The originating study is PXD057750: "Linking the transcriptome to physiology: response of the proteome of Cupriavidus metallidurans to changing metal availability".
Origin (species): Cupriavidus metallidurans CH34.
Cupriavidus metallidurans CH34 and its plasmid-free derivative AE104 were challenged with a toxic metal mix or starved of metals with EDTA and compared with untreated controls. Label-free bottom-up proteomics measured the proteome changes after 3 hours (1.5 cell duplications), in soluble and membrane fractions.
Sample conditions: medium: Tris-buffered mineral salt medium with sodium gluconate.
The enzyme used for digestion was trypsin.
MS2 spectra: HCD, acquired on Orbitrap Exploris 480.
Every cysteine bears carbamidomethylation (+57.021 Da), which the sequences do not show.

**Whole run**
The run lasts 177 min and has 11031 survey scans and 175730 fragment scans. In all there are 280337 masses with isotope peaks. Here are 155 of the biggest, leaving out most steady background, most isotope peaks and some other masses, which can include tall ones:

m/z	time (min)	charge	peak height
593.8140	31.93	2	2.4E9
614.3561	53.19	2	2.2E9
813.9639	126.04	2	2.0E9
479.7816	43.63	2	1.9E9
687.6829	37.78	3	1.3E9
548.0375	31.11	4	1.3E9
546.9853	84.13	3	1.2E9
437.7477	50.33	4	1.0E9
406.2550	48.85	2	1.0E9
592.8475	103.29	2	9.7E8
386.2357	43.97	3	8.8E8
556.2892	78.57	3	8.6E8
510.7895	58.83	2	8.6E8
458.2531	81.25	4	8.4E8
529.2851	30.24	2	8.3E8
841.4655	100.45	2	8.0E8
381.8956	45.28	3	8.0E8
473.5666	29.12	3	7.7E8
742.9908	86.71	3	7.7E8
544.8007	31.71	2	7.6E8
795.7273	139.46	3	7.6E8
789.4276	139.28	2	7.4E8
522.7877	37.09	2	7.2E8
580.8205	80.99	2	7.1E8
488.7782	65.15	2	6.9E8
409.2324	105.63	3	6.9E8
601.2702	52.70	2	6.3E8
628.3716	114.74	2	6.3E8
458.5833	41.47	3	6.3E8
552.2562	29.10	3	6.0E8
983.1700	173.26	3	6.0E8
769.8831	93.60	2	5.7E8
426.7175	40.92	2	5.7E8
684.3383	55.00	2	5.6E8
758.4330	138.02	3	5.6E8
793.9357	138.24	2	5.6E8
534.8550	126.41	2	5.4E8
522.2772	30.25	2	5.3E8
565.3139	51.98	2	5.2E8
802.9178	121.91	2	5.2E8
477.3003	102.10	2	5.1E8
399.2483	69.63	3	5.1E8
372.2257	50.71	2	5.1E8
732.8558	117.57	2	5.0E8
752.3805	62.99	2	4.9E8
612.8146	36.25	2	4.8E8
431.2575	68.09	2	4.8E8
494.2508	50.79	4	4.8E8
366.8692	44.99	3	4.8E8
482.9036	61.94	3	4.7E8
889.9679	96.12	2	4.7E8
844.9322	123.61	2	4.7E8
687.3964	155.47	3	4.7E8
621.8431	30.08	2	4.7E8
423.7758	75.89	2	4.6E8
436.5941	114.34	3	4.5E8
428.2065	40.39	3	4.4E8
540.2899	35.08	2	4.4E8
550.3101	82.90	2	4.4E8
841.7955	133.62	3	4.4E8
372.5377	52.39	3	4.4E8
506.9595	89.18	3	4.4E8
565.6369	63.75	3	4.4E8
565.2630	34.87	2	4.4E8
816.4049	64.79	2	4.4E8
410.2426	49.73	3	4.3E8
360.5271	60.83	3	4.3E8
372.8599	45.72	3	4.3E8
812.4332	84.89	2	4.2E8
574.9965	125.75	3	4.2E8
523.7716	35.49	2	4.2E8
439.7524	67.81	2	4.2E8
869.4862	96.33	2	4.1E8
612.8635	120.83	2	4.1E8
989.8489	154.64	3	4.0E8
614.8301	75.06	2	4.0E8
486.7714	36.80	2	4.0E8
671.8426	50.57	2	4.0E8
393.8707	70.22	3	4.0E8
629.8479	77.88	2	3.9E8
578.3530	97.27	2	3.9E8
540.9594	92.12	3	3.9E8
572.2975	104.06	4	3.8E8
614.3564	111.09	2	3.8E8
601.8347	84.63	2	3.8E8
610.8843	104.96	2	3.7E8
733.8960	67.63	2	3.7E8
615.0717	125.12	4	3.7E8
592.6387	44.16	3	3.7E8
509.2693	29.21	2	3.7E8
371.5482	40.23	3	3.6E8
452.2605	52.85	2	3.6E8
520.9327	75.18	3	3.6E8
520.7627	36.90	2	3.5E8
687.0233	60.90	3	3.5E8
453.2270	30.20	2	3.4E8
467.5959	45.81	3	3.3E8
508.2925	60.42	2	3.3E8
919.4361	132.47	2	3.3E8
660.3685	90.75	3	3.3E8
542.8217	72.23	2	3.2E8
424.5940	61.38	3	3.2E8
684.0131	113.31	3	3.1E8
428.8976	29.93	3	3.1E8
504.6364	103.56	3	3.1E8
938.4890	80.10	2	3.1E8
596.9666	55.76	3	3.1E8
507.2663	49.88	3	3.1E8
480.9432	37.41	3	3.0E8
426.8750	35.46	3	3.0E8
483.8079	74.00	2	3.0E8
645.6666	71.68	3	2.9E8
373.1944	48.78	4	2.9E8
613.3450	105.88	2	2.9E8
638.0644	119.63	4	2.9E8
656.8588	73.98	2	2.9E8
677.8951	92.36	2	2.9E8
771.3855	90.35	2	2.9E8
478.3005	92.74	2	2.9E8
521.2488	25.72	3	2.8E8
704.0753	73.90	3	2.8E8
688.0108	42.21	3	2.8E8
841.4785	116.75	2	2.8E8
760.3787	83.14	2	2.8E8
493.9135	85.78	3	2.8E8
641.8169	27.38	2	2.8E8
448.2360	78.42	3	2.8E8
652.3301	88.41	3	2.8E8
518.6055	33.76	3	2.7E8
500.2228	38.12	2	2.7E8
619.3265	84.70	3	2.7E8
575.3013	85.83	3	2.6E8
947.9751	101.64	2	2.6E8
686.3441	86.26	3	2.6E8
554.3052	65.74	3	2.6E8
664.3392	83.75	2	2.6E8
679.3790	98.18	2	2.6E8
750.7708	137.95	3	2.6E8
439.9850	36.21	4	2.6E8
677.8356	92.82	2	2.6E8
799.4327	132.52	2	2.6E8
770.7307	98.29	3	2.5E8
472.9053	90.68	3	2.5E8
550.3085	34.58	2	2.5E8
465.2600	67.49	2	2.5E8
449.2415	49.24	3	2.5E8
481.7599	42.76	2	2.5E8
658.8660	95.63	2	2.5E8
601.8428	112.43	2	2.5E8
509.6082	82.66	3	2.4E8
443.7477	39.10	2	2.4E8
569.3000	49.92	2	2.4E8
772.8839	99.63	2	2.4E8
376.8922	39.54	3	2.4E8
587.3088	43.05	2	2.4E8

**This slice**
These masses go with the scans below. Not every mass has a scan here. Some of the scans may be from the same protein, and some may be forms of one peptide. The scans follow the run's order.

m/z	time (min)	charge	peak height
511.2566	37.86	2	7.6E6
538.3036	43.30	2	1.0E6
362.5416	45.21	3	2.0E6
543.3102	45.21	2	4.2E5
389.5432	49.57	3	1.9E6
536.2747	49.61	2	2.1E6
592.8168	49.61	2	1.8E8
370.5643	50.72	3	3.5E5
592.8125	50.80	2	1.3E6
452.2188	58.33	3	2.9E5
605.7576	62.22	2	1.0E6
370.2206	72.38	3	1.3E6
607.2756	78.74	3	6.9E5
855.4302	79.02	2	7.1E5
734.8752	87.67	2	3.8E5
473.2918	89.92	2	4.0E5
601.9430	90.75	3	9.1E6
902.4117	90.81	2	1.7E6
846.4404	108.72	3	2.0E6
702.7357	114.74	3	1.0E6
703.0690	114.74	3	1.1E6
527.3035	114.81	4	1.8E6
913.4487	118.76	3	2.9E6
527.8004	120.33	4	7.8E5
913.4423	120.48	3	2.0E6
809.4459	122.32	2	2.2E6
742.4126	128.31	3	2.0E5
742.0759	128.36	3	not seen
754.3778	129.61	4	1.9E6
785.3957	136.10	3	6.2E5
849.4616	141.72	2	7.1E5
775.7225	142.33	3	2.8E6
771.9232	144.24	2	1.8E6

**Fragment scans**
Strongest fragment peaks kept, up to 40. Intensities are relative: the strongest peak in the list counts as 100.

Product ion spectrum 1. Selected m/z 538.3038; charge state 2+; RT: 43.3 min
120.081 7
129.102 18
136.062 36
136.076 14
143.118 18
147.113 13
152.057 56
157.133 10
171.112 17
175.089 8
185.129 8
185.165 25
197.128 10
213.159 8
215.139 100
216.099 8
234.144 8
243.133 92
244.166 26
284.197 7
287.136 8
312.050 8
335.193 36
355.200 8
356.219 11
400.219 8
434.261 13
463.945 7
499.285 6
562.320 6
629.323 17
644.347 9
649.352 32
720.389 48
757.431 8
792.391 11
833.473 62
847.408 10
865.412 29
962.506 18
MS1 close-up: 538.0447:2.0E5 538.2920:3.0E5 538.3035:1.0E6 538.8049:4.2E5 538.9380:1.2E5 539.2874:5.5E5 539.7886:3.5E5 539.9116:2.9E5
Peak assignments: 147.113 y1 +K | 234.144 y2 +S | 335.193 y3 +T | 434.261 y4 +V | 562.320 y5 +Q | 649.352 y6 +S | 720.389 y7 +A | 833.473 y8 +L | 243.133 b2 +LE | 356.219 b3 +L | 129.102 y1-18 | 215.139 a2 | 157.133 int(LA-28) | 185.129 int(LA) | 216.099 int(SQ) | 287.136 int(ASQ) | 400.219 int(LASQ)
Best candidate: LELASQVTSK
Certainty: 99%
From: Bacterioferritin (bfr, Q1LRZ5)

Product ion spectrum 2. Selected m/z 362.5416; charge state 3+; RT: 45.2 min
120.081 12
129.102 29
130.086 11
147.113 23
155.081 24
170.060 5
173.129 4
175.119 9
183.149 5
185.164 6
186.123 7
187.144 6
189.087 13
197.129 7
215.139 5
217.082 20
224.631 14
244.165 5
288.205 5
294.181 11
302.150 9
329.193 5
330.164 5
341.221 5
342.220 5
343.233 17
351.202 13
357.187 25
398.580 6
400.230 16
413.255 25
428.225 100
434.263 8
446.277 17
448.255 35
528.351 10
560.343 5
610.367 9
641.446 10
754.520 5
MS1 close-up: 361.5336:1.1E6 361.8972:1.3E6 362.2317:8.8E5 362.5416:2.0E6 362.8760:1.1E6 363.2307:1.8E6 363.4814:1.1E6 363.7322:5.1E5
Peak assignments: 147.113 y1 +K | 294.181 y2 +F | 351.202 y3 +G | 448.255 y4 +P | 224.631 y4^2 | 357.187 b3 +RAE | 428.225 b4 +A | 129.102 y1-18 | 130.086 y1-17 | 329.193 a3 | 400.230 a4 | 155.081 int(PG) | 302.150 int(PGF) | 120.081 Imm-F
Best candidate: RAEAPLPGFK
Certainty: 99%
From: Elongation factor 4 (lepA, Q1LKM8)
Probably mixed in: LSELLGKPVK (3+, m/z 361.90): 330.164 b3 | 343.233 y3 | 528.351 y5 | 754.520 y7

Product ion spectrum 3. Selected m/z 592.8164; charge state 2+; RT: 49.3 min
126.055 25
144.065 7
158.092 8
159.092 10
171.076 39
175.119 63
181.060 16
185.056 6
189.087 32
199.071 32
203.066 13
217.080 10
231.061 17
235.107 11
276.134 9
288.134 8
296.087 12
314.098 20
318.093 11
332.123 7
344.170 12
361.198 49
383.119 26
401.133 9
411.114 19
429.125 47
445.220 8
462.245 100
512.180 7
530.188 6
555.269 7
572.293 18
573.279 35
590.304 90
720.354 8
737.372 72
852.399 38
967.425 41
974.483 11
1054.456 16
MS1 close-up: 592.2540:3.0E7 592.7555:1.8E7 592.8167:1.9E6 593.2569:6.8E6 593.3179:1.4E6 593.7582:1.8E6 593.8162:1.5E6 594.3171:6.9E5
Peak assignments: 175.119 y1 +R | 974.483 y10 | 158.092 y1-17 | 572.293 y5-17
Best candidate: IPGAADAATLER
Certainty: 60%
From: Thiol:disulfide interchange protein (dsbC, Q1LIG4), if the peptide is right
Probably mixed in: ESDDFQTWR (2+, m/z 592.25): 217.080 b2 | 361.198 y2 | 462.245 y3 | 590.304 y4 | 737.372 y5 | 852.399 y6 | 967.425 y7 | 1054.456 y8

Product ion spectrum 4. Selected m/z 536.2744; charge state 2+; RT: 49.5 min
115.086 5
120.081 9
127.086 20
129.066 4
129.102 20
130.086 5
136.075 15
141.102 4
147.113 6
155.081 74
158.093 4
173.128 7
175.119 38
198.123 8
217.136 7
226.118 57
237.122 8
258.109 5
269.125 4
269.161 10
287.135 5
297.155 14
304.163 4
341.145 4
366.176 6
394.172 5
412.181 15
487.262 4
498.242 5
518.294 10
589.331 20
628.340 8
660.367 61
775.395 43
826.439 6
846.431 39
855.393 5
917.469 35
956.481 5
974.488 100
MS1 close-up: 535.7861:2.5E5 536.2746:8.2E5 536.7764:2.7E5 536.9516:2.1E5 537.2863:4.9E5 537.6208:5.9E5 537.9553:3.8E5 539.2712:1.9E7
Peak assignments: 175.119 y1 +R | 304.163 y2 +E | 518.294 y4 +TL | 589.331 y5 +A | 660.367 y6 +A | 775.395 y7 +D | 846.431 y8 +A | 917.469 y9 +A | 974.488 y10 +G | 155.081 b2 +PG | 226.118 b3 +A | 297.155 b4 +A | 412.181 b5 +D | 158.093 y1-17 | 287.135 y2-17 | 956.481 y10-18 | 394.172 b5-18 | 127.086 a2 | 198.123 a3 | 269.161 a4 | 129.066 int(GA) | 258.109 int(AAD)
Best candidate: PGAADAATLER
Certainty: 99%
From: Thiol:disulfide interchange protein (dsbC, Q1LIG4)

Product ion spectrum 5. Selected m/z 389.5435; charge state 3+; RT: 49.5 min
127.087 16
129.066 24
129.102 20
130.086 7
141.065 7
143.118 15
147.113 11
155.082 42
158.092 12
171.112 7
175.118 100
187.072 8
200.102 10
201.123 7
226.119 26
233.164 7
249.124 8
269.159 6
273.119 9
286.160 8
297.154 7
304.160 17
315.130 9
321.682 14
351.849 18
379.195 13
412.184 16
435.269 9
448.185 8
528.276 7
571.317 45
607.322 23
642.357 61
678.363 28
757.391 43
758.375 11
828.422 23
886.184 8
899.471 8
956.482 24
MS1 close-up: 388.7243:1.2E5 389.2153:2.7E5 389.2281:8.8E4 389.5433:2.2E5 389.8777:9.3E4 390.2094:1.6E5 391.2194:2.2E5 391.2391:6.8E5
Peak assignments: 175.118 y1 +R | 304.160 y2 +E | 571.317 y5 +AT(-h2o)L | 286.160 y5^2 | 642.357 y6 +A | 321.682 y6^2 | 757.391 y7 +D | 379.195 y7^2 | 828.422 y8 +A | 899.471 y9 +A | 956.482 y10 +G | 351.849 y11^3 +P | 158.092 y1-17 | 127.087 int(PG-28) | 129.066 int(GA) | 155.082 int(PG) | 187.072 int(AD) | 200.102 int(GAA) | 226.119 int(PGA) | 297.154 int(PGAA) | 315.130 int(GAAD) | 412.184 int(PGAAD)
Best candidate: IPGAADAAT(-h2o)LER
Certainty: 85%
From: Thiol:disulfide interchange protein (dsbC, Q1LIG4)

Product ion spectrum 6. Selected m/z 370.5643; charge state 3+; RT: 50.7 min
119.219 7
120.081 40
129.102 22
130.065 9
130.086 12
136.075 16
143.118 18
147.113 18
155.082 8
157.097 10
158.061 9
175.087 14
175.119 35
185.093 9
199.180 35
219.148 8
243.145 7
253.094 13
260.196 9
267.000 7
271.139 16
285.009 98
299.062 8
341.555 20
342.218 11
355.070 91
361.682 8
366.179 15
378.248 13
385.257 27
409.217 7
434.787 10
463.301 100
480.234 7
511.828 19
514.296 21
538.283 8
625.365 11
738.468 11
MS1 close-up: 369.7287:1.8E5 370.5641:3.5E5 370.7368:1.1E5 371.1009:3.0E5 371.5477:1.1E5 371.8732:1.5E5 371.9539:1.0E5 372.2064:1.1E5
Peak assignments: 175.119 y1 +R | 385.257 y3 +PI | 378.248 y6^2 +TIR | 434.787 y7^2 +I | 463.301 y8^2 +G | 511.828 y9^2 +P | 341.555 y9^3 | 185.093 b2 +SP | 738.468 y6-17 | 157.097 a2
Best candidate: SPGITIRPIR
Certainty: 99%
From: Acyl-CoA dehydrogenase putative medium-chain acyl-CoA dehydrogenase (Rmet_5530, Q1LBT7)

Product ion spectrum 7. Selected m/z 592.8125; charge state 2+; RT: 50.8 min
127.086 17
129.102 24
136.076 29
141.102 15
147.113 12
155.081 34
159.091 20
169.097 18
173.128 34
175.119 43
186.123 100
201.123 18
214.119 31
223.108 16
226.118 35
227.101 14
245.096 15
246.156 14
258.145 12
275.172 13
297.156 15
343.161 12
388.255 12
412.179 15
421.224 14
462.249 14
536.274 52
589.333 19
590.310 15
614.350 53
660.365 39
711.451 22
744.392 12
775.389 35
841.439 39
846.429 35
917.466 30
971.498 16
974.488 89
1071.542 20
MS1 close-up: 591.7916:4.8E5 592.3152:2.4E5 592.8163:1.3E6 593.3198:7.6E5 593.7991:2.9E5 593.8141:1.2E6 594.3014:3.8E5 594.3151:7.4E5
Against scan 5, the neutral mass is about 18.00 Da heavier. Recurring here: scan 5's y1. Shifted by that mass: that scan's y5 to 589.333, y6 to 660.365, y7 to 775.389, y8 to 846.429, y9 to 917.466.
Peak assignments: 175.119 y1 +R | 589.333 y5 | 660.365 y6 +A | 775.389 y7 +D | 846.429 y8 +A | 917.466 y9 +A | 974.488 y10 +G | 1071.542 y11 +P | 536.274 y11^2 | 226.118 int(PGA) | 297.156 int(PGAA) | 412.179 int(PGAAD)
Best candidate: IPGAADAATLER
Certainty: 90%
From: Thiol:disulfide interchange protein (dsbC, Q1LIG4)

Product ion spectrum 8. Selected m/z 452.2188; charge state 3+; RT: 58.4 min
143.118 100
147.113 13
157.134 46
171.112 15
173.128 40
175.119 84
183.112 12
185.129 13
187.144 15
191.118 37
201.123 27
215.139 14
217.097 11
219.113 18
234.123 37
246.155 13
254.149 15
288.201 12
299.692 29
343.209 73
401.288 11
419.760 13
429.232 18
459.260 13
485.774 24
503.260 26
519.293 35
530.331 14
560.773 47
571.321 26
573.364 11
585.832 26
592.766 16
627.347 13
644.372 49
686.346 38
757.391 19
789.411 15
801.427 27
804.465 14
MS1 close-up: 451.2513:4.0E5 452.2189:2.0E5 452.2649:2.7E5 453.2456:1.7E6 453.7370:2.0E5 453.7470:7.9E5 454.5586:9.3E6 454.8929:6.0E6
Peak assignments: none made
Best candidate: no peptide assigned

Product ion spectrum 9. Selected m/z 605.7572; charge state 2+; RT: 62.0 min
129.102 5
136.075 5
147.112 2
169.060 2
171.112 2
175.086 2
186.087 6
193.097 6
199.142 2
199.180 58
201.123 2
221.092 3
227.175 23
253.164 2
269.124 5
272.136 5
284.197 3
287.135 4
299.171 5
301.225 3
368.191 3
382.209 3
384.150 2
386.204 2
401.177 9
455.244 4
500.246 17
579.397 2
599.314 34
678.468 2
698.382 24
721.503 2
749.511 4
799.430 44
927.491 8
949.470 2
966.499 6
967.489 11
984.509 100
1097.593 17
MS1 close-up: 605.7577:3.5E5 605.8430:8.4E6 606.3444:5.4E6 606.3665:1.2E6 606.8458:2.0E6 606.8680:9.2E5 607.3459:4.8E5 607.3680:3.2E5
Peak assignments: none made
Best candidate: unknown

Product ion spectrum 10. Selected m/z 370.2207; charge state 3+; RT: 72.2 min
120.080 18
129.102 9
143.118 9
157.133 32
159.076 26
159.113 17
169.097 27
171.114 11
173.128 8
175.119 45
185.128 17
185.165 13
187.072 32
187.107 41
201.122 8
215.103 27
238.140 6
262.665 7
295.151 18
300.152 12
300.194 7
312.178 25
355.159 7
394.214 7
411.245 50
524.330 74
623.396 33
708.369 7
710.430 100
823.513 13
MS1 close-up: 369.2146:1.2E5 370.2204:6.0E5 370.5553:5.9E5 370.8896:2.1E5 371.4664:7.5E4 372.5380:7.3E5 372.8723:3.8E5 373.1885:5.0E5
Peak assignments: 175.119 y1 +R | 312.178 y2 +H | 411.245 y3 +V | 524.330 y4 +I | 262.665 y4^2 | 623.396 y5 +V | 710.430 y6 +S | 823.513 y7 +L | 215.103 b2 +VD | 295.151 y2-17 | 187.107 a2 | 157.133 int(AL-28) | 159.076 int(DA-28) | 173.128 int(LS-28) | 185.128 int(AL) | 187.072 int(DA) | 201.122 int(LS) | 300.152 int(DAL)
Best candidate: VDALSVIVHR
Certainty: 99%
From: Elongation factor 4 (lepA, Q1LKM8)

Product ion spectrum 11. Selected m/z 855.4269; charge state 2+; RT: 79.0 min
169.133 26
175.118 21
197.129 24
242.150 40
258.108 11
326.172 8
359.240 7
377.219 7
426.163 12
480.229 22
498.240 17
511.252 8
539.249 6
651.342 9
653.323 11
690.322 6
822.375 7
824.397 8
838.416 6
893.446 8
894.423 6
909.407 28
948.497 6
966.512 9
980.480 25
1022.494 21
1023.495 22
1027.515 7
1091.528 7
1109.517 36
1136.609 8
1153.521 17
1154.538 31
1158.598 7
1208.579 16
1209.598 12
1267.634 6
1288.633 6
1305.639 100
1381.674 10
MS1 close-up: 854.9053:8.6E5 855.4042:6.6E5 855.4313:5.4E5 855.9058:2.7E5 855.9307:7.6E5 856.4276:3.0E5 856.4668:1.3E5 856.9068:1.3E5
Peak assignments: 175.118 y1 +R | 359.240 y3 +AL | 651.342 y5 +YE | 893.446 y7 +NQ | 980.480 y8 +S | 1109.517 y9 +E | 1208.579 y10 +V | 1305.639 y11 +P | 653.323 y11^2 | 242.150 b3 +AGL | 169.133 int(PV-28) | 197.129 int(PV) | 326.172 int(PVE)
Best candidate: AGLYPVESNQYEALR
Certainty: 99%
From: Elongation factor 4 (lepA, Q1LKM8)

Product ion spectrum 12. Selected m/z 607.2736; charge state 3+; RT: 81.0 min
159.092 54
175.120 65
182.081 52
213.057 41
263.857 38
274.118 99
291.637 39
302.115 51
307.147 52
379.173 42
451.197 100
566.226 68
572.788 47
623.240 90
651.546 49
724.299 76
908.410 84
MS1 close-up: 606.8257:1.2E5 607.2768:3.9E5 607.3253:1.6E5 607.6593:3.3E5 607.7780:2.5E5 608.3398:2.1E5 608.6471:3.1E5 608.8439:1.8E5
Peak assignments: 307.147 y2 +CK | 451.197 y4 +GS | 566.226 y5 +N(deam) | 623.240 y6 +G | 724.299 y7 +T | 908.410 y9 +AL | 302.115 b2 +DW | 274.118 a2 | 159.092 Imm-W
Best candidate: DWM(ox)LNHVALTGN(deam)GSCK
Certainty: 80%
Alternative assignments: DWMLNH(ox)VALTGN(deam)GSCK (5%)
Same sequence; the site is what is uncertain.
From: Thiol:disulfide interchange protein (dsbC, Q1LIG4)

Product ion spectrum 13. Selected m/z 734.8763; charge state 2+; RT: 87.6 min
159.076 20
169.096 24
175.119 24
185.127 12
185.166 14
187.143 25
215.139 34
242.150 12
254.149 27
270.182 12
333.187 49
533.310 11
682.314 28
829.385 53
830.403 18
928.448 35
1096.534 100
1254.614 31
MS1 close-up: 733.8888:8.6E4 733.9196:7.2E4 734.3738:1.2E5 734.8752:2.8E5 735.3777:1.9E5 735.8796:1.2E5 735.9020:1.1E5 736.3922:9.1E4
Peak assignments: 175.119 y1 +R | 333.187 y3 +GT | 682.314 y6 +FSD | 829.385 y7 +F | 928.448 y8 +V | 1096.534 y10 +PA | 1254.614 y12 +GT | 215.139 b2 +IT | 254.149 b3-18 | 187.143 a2 | 159.076 int(TG) | 169.096 int(PA)
Best candidate: ITGTPAVFFSDGTR
Certainty: 99%
From: Thiol:disulfide interchange protein (dsbC, Q1LIG4)

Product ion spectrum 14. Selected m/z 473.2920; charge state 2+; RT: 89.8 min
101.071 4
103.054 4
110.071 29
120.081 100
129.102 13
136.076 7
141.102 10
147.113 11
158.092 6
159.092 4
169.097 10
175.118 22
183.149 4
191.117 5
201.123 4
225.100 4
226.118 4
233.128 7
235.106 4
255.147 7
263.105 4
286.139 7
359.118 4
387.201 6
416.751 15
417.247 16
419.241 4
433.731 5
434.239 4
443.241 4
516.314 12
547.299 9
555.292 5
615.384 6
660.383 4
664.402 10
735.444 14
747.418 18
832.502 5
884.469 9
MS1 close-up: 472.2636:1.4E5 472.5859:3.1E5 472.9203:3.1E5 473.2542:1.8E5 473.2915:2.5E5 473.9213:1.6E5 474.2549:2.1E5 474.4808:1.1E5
Peak assignments: 147.113 y1 +K | 664.402 y6 | 735.444 y7 +A | 832.502 y8 +P | 416.751 y8^2 | 129.102 y1-18 | 183.149 a2 | 387.201 int(PAFA) | 120.081 Imm-F
Best candidate: IPAFASVLK
Certainty: 75%
From: Acyl-CoA dehydrogenase putative medium-chain acyl-CoA dehydrogenase (Rmet_5530, Q1LBT7), if the peptide is right

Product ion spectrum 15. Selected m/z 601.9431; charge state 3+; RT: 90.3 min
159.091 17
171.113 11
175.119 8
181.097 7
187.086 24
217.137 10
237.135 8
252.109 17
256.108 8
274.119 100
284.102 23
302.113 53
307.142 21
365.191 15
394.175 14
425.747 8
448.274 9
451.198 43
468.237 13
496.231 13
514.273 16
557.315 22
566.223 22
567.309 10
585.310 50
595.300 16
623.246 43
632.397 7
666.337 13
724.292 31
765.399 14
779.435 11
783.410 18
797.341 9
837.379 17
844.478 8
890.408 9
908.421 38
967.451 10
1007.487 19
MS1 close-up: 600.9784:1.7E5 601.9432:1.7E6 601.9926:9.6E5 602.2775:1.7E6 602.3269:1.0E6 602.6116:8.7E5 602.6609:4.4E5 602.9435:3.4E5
Peak assignments: 307.142 y2 +CK | 394.175 y3 +S | 451.198 y4 +G | 566.223 y5 +N(deam) | 623.246 y6 +G | 724.292 y7 +T | 837.379 y8 +L | 908.421 y9 +A | 1007.487 y10 +V | 302.113 b2 +DW | 797.341 b6 | 967.451 b8 +VA | 890.408 y9-18 | 284.102 b2-18 | 274.119 a2 | 171.113 int(VA) | 237.135 int(HV) | 252.109 int(NH) | 365.191 int(LNH) | 496.231 int(MLNH) | 159.091 Imm-W
Best candidate: DWMLNHVALTGN(deam)GSCK
Certainty: 99%
From: Thiol:disulfide interchange protein (dsbC, Q1LIG4)

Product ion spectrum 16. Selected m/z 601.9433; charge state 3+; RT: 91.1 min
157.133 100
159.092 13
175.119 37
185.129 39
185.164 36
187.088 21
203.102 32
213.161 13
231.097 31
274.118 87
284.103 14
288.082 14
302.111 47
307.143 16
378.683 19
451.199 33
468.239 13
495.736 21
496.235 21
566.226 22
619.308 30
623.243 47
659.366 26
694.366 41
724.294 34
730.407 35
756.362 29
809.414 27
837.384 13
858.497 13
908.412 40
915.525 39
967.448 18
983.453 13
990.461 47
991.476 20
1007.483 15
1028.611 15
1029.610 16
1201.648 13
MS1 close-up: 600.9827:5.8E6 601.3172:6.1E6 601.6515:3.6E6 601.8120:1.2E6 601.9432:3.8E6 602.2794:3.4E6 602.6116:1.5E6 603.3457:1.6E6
The same precursor as scan 15. Shared peaks include scan 15's y2, y4, y5, y6, y7, y8, y9 and y10.
Peak assignments: 307.143 y2 +CK | 451.199 y4 +GS | 566.226 y5 +N(deam) | 623.243 y6 +G | 724.294 y7 +T | 837.384 y8 +L | 908.412 y9 +A | 1007.483 y10 +V | 302.111 b2 +DW | 967.448 b8 | 990.461 y10-17 | 495.736 y10-17^2 | 284.103 b2-18 | 274.118 a2 | 157.133 int(AL-28) | 185.129 int(AL) | 496.235 int(MLNH) | 159.092 Imm-W
Best candidate: DWMLNHVALTGN(deam)GSCK
Certainty: 98%
From: Thiol:disulfide interchange protein (dsbC, Q1LIG4)

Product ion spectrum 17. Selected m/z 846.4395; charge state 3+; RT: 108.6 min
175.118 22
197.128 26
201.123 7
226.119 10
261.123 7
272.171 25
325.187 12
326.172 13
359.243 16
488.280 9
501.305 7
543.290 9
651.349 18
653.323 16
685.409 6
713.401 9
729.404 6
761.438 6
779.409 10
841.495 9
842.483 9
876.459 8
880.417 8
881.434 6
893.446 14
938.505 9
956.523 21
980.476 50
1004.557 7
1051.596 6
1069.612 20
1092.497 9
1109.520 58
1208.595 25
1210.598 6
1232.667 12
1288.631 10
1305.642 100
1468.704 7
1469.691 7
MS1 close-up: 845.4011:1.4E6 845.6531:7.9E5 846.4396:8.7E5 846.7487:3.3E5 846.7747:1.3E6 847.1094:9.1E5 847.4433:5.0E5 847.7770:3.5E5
Compared with scan 11, this peptide measures about 827.46 Da heavier. Shared peaks include that scan's y3, y5, y7, y8, y9, y10, y11 and y11^2. Shifted by that mass: scan 11's b3 to 1069.612 (b10 here).
Peak assignments: 175.118 y1 +R | 359.243 y3 +AL | 488.280 y4 +E | 651.349 y5 +Y | 326.172 y5^2 | 779.409 y6 +Q | 893.446 y7 +N | 980.476 y8 +S | 1109.520 y9 +E | 1208.595 y10 +V | 1305.642 y11 +P | 653.323 y11^2 | 1468.704 y12 +Y | 956.523 b9 | 1069.612 b10 +L | 1232.667 b11 +Y | 1092.497 y9-17 | 1288.631 y11-17 | 938.505 b9-18 | 1051.596 b10-18 | 201.123 a2 | 197.128 int(PV) | 226.119 int(PQ) | 261.123 int(YP) | 325.187 int(PQV) | 543.290 int(PQVFA)
Best candidate: EVKPQVFAGLYPVESNQYEALR
Certainty: 99%
From: Elongation factor 4 (lepA, Q1LKM8)

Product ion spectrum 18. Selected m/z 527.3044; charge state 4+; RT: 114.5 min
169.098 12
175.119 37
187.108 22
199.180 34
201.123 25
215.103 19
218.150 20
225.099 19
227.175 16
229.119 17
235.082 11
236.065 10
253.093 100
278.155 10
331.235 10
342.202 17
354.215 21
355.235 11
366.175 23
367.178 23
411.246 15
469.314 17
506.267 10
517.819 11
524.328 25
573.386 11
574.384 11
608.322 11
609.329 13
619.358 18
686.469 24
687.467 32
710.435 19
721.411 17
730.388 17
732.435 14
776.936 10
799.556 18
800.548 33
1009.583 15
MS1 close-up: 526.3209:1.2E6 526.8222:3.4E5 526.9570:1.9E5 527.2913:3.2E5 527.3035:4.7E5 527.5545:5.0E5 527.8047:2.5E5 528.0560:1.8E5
Compared with scan 10, the neutral mass is about 997.55 Da heavier. Shared peaks include scan 10's b2, y1, y3, y4 and y6.
Peak assignments: 175.119 y1 +R | 411.246 y3 +VH | 524.328 y4 +I | 710.435 y6 +SV | 1009.583 y9 +DAL | 776.936 y14^2 | 215.103 b2 +VD | 187.108 a2 | 342.202 int(DIL)
Best candidate: VDILINSDKVDALSVIVHR
Certainty: 90%
From: Elongation factor 4 (lepA, Q1LKM8)

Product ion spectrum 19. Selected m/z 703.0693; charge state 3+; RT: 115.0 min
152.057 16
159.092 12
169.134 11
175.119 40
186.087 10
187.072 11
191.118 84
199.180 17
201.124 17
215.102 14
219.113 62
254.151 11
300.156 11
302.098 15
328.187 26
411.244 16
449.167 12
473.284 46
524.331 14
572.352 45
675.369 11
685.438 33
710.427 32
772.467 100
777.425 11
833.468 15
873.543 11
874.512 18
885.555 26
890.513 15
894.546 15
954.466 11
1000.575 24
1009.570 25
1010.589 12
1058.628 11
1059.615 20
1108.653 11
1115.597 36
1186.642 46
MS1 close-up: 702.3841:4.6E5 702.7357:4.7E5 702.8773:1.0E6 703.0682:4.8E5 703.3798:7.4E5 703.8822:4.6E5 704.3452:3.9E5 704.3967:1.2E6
Peak assignments: 175.119 y1 +R | 411.244 y3 +VH | 524.331 y4 +I | 710.427 y6 +SV | 894.546 y8 +AL | 1009.570 y9 +D | 1108.653 y10 +V | 833.468 y15^2 | 215.102 b2 +VD | 328.187 b3 +I | 254.151 y4-17^2 | 300.156 int(DAL)
Best candidate: VDILINSDKVDALSVIVHR picked at isotope +1
Certainty: 99%
From: Elongation factor 4 (lepA, Q1LKM8)

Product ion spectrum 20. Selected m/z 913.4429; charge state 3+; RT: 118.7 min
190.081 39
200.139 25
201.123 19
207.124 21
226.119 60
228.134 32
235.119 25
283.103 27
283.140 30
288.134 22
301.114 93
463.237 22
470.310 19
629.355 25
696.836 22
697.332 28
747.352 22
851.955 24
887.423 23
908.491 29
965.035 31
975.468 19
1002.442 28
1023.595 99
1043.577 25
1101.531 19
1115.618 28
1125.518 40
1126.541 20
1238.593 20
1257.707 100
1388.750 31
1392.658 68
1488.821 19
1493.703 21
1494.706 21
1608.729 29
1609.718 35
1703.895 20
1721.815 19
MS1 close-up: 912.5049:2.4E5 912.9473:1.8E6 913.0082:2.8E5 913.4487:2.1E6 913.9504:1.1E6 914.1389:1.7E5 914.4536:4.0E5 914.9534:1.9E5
Peak assignments: 887.423 y7 | 1002.442 y8 +D | 1101.531 y9 +V | 1238.593 y10 +H | 1392.658 y12 +PG | 696.836 y12^2 | 1493.703 y13 +T | 747.352 y13^2 | 1608.729 y14 +D | 1721.815 y15 +I | 301.114 b3 +DGQ | 283.103 b3-18 | 697.332 y12^2+i | 1494.706 y13+i
Best candidate: DGQVYNLNLIDTPGHVDFSYEVSR
Certainty: 90%
From: Elongation factor 4 (lepA, Q1LKM8)
Probably mixed in: EVGPQGSGVIISQVMPHPGNATLPVVR (3+, m/z 913.83): 470.310 y4 | 1023.595 y10 | 1257.707 y12 | 1388.750 y13

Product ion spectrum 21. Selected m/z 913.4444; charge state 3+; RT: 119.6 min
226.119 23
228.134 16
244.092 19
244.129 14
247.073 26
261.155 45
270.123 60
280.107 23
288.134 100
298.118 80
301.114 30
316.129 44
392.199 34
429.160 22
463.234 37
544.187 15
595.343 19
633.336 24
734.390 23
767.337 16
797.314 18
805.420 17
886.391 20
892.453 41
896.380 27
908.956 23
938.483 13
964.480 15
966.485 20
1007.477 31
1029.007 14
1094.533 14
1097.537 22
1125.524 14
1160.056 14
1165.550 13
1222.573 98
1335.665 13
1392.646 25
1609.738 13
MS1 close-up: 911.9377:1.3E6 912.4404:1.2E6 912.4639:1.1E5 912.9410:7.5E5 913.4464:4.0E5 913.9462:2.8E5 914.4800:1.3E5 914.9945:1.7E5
Peak assignments: 1392.646 y12 | 301.114 b3 +DGQ | 908.956 y16-18^2 | 886.391 b8-18
Best candidate: DGQVYNLNLIDTPGHVDFSYEVSR
Certainty: 60%
From: Elongation factor 4 (lepA, Q1LKM8), if the peptide is right

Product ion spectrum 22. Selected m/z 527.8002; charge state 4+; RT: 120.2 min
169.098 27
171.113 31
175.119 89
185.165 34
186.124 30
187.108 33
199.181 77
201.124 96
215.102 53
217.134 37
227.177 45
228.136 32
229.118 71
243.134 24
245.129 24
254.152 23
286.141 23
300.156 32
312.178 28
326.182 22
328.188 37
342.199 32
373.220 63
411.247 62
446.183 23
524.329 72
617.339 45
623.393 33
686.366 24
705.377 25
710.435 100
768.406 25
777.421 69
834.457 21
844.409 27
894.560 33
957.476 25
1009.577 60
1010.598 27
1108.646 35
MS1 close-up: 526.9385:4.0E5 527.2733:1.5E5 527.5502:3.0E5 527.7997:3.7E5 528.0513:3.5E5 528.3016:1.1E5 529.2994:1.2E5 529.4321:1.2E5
Peak assignments: 175.119 y1 +R | 312.178 y2 +H | 411.247 y3 +V | 524.329 y4 +I | 623.393 y5 +V | 710.435 y6 +S | 894.560 y8 +AL | 1009.577 y9 +D | 1108.646 y10 +V | 777.421 y14^2 | 215.102 b2 +VD | 328.188 b3 +I | 254.152 y4-17^2 | 768.406 y14-18^2 | 187.108 a2 | 199.181 int(IL-28) | 201.124 int(LS) | 227.177 int(IL) | 229.118 int(DI) | 286.141 int(VDA) | 300.156 int(DAL)
Best candidate: VDILIN(deam)SDKVDALSVIVHR picked at isotope +1
Certainty: 90%
From: Elongation factor 4 (lepA, Q1LKM8)

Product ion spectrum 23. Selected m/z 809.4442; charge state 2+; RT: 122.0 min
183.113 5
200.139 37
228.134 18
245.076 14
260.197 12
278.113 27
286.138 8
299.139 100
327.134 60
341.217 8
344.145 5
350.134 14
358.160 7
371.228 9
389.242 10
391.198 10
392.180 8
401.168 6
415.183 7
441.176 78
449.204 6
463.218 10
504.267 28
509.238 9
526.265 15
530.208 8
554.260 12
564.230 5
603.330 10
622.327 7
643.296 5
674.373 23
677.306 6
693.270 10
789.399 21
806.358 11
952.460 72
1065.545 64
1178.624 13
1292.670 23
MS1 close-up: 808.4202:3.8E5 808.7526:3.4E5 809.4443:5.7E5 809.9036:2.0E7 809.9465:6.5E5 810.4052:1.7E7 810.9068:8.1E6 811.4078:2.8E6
Peak assignments: 260.197 y2 +IK | 245.076 b2 +DE | 358.160 b3 +L | 371.228 y4-17
Best candidate: DELTAGQVGFVIAGIK
Certainty: 60%
From: Elongation factor 4 (lepA, Q1LKM8), if the peptide is right

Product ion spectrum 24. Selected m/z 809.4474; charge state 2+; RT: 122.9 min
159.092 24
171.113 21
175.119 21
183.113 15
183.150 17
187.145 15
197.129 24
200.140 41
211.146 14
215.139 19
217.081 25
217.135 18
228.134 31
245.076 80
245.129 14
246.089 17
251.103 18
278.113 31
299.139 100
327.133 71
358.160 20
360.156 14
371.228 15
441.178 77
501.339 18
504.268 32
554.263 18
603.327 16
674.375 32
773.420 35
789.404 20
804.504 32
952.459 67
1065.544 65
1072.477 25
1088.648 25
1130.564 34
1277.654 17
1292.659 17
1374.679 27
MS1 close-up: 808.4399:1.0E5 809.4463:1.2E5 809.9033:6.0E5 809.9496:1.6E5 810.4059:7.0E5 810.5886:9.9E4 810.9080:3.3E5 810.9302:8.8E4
Peak assignments: 501.339 y5 | 804.504 y8 +GFV | 1088.648 y11 +GQV | 245.076 b2 +DE | 358.160 b3 +L | 371.228 y4-17 | 217.081 a2
Best candidate: DELTAGQVGFVIAGIK
Certainty: 90%
From: Elongation factor 4 (lepA, Q1LKM8)
Probably mixed in: YYNIIYDAVDEIK (2+, m/z 809.90): 327.133 b2 | 441.178 b3 | 504.268 y4 | 554.263 b4 | 674.375 y6 | 789.404 y7 | 952.459 y8 | 1065.544 y9

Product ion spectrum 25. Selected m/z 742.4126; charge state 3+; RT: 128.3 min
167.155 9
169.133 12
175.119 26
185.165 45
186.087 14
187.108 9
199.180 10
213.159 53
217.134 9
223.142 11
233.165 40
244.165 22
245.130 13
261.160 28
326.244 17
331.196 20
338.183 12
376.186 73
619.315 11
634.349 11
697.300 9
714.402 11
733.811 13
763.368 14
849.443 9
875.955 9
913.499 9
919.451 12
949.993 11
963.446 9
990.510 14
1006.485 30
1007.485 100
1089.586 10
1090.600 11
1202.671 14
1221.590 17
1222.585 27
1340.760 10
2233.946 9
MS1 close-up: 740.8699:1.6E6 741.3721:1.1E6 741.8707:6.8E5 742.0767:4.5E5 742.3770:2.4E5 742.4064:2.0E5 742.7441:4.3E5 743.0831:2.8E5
Peak assignments: 244.165 y2 +PK | 331.196 y3 +S | 634.349 y6 +GVF | 990.510 y9 +EQV | 1089.586 y10 +V | 1202.671 y11 +L | 949.993 y18^2 | 213.159 b2 +VL | 326.244 b3 +L | 875.955 y17-17^2 | 185.165 a2
Best candidate: VLLMATGAQHLVEQVGVFSPK picked at isotope +1
Certainty: 90%
From: Elongation factor 4 (lepA, Q1LKM8)

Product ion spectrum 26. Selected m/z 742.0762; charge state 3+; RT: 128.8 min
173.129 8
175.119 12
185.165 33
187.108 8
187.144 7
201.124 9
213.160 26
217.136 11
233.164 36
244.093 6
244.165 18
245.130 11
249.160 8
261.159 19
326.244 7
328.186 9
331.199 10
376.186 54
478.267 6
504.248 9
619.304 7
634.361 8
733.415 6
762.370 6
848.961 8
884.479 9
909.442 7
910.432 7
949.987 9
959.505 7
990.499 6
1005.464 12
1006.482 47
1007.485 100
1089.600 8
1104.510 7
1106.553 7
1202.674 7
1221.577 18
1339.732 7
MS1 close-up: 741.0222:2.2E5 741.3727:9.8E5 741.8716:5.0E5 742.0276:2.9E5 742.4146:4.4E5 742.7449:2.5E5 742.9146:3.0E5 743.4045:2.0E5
Peak assignments: 244.165 y2 +PK | 331.199 y3 +S | 478.267 y4 +F | 634.361 y6 +GV | 733.415 y7 +V | 1089.600 y10 +VEQ | 1202.674 y11 +L | 1339.732 y12 +H | 848.961 y16^2 | 884.479 y17^2 +A | 949.987 y18^2 +M | 213.160 b2 +VL | 326.244 b3 +L | 185.165 a2
Best candidate: VLLMATGAQHLVEQVGVFSPK
Certainty: 99%
From: Elongation factor 4 (lepA, Q1LKM8)

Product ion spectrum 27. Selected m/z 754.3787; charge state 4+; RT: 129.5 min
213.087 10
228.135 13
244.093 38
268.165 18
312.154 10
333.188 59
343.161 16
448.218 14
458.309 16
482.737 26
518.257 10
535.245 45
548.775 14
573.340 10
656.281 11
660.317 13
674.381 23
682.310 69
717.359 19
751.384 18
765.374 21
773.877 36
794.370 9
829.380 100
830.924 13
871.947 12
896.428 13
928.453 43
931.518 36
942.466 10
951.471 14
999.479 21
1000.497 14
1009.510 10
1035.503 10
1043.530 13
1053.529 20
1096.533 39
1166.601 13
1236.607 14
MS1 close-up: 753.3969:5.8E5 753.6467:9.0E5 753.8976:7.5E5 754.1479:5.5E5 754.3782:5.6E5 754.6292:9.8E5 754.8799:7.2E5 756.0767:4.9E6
Against scan 13, the neutral mass is about 1545.75 Da heavier. Shared peaks include that scan's y3, y6, y7, y8 and y10.
Peak assignments: 333.188 y3 +GTR | 448.218 y4 +D | 535.245 y5 +S | 682.310 y6 +F | 829.380 y7 +F | 928.453 y8 +V | 999.479 y9 +A | 1096.533 y10 +P | 548.775 y10^2 | 656.281 b6 | 660.317 b12^2 | 773.877 b14^2 +LN | 1236.607 y12-18 | 765.374 b14-17^2 | 871.947 b16-18^2 | 951.471 b18-17^2 | 1035.503 b20-17^2 | 228.135 int(NL) | 244.093 int(EN) | 268.165 int(PAV) | 312.154 int(PVD)
Best candidate: TPVDENLELGHNLNITGTPAVFFSDGTR
Certainty: 90%
From: Thiol:disulfide interchange protein (dsbC, Q1LIG4)

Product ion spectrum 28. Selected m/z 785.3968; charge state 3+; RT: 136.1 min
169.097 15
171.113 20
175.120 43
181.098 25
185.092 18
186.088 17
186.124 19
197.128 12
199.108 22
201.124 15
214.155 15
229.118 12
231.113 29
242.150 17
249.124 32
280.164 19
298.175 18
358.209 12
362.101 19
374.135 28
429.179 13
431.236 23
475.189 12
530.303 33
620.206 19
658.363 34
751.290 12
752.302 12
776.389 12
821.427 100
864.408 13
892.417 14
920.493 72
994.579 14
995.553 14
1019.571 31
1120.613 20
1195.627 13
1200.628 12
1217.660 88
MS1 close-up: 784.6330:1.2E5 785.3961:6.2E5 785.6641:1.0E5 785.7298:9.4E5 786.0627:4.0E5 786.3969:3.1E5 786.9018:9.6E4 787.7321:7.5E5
Peak assignments: 175.120 y1 +R | 431.236 y3 +QQ | 530.303 y4 +V | 658.363 y5 +Q | 821.427 y6 +Y | 920.493 y7 +V | 1019.571 y8 +V | 1120.613 y9 +T | 1217.660 y10 +P | 751.290 b6 | 1200.628 y10-17 | 374.135 b3-18 | 620.206 b5-18 | 249.124 a2 | 169.097 int(AP) | 171.113 int(PT-28) | 181.098 int(PT-18) | 199.108 int(PT) | 201.124 int(TV) | 229.118 int(DL) | 280.164 int(PTV-18) | 298.175 int(PTV) | 362.101 int(DMD) | 475.189 int(DMDL)
Best candidate: EFDMDLITTAPTVVYQVQQR
Certainty: 99%
From: Elongation factor 4 (lepA, Q1LKM8)

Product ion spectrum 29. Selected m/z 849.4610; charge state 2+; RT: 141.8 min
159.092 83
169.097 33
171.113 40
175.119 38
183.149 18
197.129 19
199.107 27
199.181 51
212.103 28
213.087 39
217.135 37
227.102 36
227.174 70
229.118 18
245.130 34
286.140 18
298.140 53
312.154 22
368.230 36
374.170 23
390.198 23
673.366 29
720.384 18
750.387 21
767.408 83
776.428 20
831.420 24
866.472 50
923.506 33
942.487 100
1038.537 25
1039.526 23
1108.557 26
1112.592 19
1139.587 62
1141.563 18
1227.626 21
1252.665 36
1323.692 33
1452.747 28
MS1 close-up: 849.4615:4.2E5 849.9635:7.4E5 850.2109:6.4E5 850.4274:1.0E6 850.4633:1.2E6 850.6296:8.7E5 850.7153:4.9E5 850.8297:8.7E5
Peak assignments: 942.487 y8 | 1112.592 y10 +GL | 1227.626 y11 +D | 227.174 b2 +IL | 1323.692 b12 | 1038.537 y9-17 | 199.181 a2 | 286.140 int(LDG)
Best candidate: ILMLDGLPNLQDLDK
Certainty: 85%
From: Bacterioferritin (bfr, Q1LRZ5)

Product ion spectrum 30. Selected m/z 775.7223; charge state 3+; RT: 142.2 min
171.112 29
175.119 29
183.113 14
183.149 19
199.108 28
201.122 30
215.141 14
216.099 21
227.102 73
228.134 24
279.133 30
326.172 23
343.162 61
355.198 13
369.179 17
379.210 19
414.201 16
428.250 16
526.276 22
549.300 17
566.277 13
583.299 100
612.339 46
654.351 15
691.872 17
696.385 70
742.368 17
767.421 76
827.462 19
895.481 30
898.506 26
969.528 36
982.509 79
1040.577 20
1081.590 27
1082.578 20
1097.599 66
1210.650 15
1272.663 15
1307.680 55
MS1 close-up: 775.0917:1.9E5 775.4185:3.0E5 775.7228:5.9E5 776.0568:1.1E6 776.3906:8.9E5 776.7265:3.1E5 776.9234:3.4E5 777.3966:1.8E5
Peak assignments: 175.119 y1 +R | 379.210 y3 +GF | 526.276 y4 +F | 583.299 y5 +G | 696.385 y6 +L | 767.421 y7 +A | 895.481 y8 +Q | 982.509 y9 +S | 1081.590 y10 +V | 1307.680 y12 +PE | 228.134 b2 +LN | 343.162 b3 +D | 414.201 b4 +A | 742.368 b7 +SLQ | 566.277 y5-17 | 171.112 int(LG) | 183.113 int(SL-18) | 199.108 int(EP-28) | 201.122 int(SL) | 216.099 int(SQ) | 227.102 int(EP) | 326.172 int(PEV)
Best candidate: LNDASLQFEPEVSQALGFGFR
Certainty: 99%
From: Elongation factor 4 (lepA, Q1LKM8)

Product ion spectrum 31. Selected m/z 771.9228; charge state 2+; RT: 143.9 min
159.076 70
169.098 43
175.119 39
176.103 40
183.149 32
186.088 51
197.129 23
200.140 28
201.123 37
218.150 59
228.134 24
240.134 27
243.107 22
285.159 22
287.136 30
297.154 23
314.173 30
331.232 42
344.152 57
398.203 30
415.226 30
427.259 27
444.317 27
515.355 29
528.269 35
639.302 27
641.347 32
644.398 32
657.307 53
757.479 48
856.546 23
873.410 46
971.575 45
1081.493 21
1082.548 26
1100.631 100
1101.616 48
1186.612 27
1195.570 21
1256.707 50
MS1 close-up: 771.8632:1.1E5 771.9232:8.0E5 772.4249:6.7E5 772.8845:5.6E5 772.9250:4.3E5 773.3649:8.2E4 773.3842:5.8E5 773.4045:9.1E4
Peak assignments: 218.150 y2 +AK | 331.232 y3 +I | 444.317 y4 +L | 515.355 y5 +A | 644.398 y6 +E | 757.479 y7 +I | 856.546 y8 +V | 971.575 y9 +D | 1100.631 y10 +E | 1256.707 y12 +GV | 159.076 b2 +TG | 287.136 b3 +Q | 344.152 b4 +G | 200.140 y2-18 | 201.123 y2-17 | 1195.570 b12-17 | 186.088 int(GQ) | 243.107 int(GQG) | 314.173 int(IEA)
Best candidate: TGQGVEDVIEALIAK
Certainty: 99%
From: Elongation factor 4 (lepA, Q1LKM8)

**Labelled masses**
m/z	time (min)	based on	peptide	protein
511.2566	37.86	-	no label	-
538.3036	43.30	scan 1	LELASQVTSK	bfr
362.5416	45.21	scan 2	RAEAPLPGFK	lepA
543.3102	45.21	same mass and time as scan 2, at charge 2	RAEAPLPGFK	lepA
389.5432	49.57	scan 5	IPGAADAAT(-h2o)LER	dsbC
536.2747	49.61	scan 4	PGAADAATLER	dsbC
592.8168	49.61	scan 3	IPGAADAATLER (uncertain)	dsbC, if the peptide is right
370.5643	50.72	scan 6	SPGITIRPIR	Acyl-CoA dehydrogenase putative medium-chain acyl-CoA dehydrogenase (Q1LBT7)
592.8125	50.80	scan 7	IPGAADAATLER	dsbC
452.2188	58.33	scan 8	no label	-
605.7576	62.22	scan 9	no label	-
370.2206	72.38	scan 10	VDALSVIVHR	lepA
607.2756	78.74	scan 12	DWM(ox)LNHVALTGN(deam)GSCK (site uncertain)	dsbC
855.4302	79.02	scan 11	AGLYPVESNQYEALR	lepA
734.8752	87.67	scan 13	ITGTPAVFFSDGTR	dsbC
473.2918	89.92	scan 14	IPAFASVLK (uncertain)	Acyl-CoA dehydrogenase putative medium-chain acyl-CoA dehydrogenase (Q1LBT7), if the peptide is right
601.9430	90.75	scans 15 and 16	DWMLNHVALTGN(deam)GSCK	dsbC
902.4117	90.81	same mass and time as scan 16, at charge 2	DWMLNHVALTGN(deam)GSCK	dsbC
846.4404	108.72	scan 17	EVKPQVFAGLYPVESNQYEALR	lepA
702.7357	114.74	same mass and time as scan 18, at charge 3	VDILINSDKVDALSVIVHR	lepA
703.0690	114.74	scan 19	VDILINSDKVDALSVIVHR picked at isotope +1	lepA
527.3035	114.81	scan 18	VDILINSDKVDALSVIVHR	lepA
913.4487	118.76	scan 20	DGQVYNLNLIDTPGHVDFSYEVSR	lepA
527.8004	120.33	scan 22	VDILIN(deam)SDKVDALSVIVHR picked at isotope +1	lepA
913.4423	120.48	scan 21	DGQVYNLNLIDTPGHVDFSYEVSR (uncertain)	lepA, if the peptide is right
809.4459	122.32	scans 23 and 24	DELTAGQVGFVIAGIK	lepA
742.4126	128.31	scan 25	VLLMATGAQHLVEQVGVFSPK picked at isotope +1	lepA
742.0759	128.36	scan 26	VLLMATGAQHLVEQVGVFSPK	lepA
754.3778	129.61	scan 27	TPVDENLELGHNLNITGTPAVFFSDGTR	dsbC
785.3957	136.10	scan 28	EFDMDLITTAPTVVYQVQQR	lepA
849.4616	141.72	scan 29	ILMLDGLPNLQDLDK	bfr
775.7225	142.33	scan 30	LNDASLQFEPEVSQALGFGFR	lepA
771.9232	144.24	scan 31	TGQGVEDVIEALIAK	lepA

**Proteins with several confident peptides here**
- Scans 1 and 29: 2 peptides of Bacterioferritin (bfr, Q1LRZ5). These scans cover residues 62-76 and 93-102 of its 158 residues.
- Scans 2, 10, 11, 17, 18, 19, 20, 22, 24, 25, 26, 28, 30 and 31: 11 peptides of Elongation factor 4 (lepA, Q1LKM8). These scans cover residues 67-90, 165-179, 223-243, 248-263, 280-311, 319-339, 358-377 and 483-501 of its 597 residues. Scans 21 and 23 may belong here too.
- Scans 4, 5, 7, 12, 13, 15, 16 and 27: 5 peptides of Thiol:disulfide interchange protein (dsbC, Q1LIG4). These scans cover residues 190-245 of its 252 residues. Scan 3 may belong here too.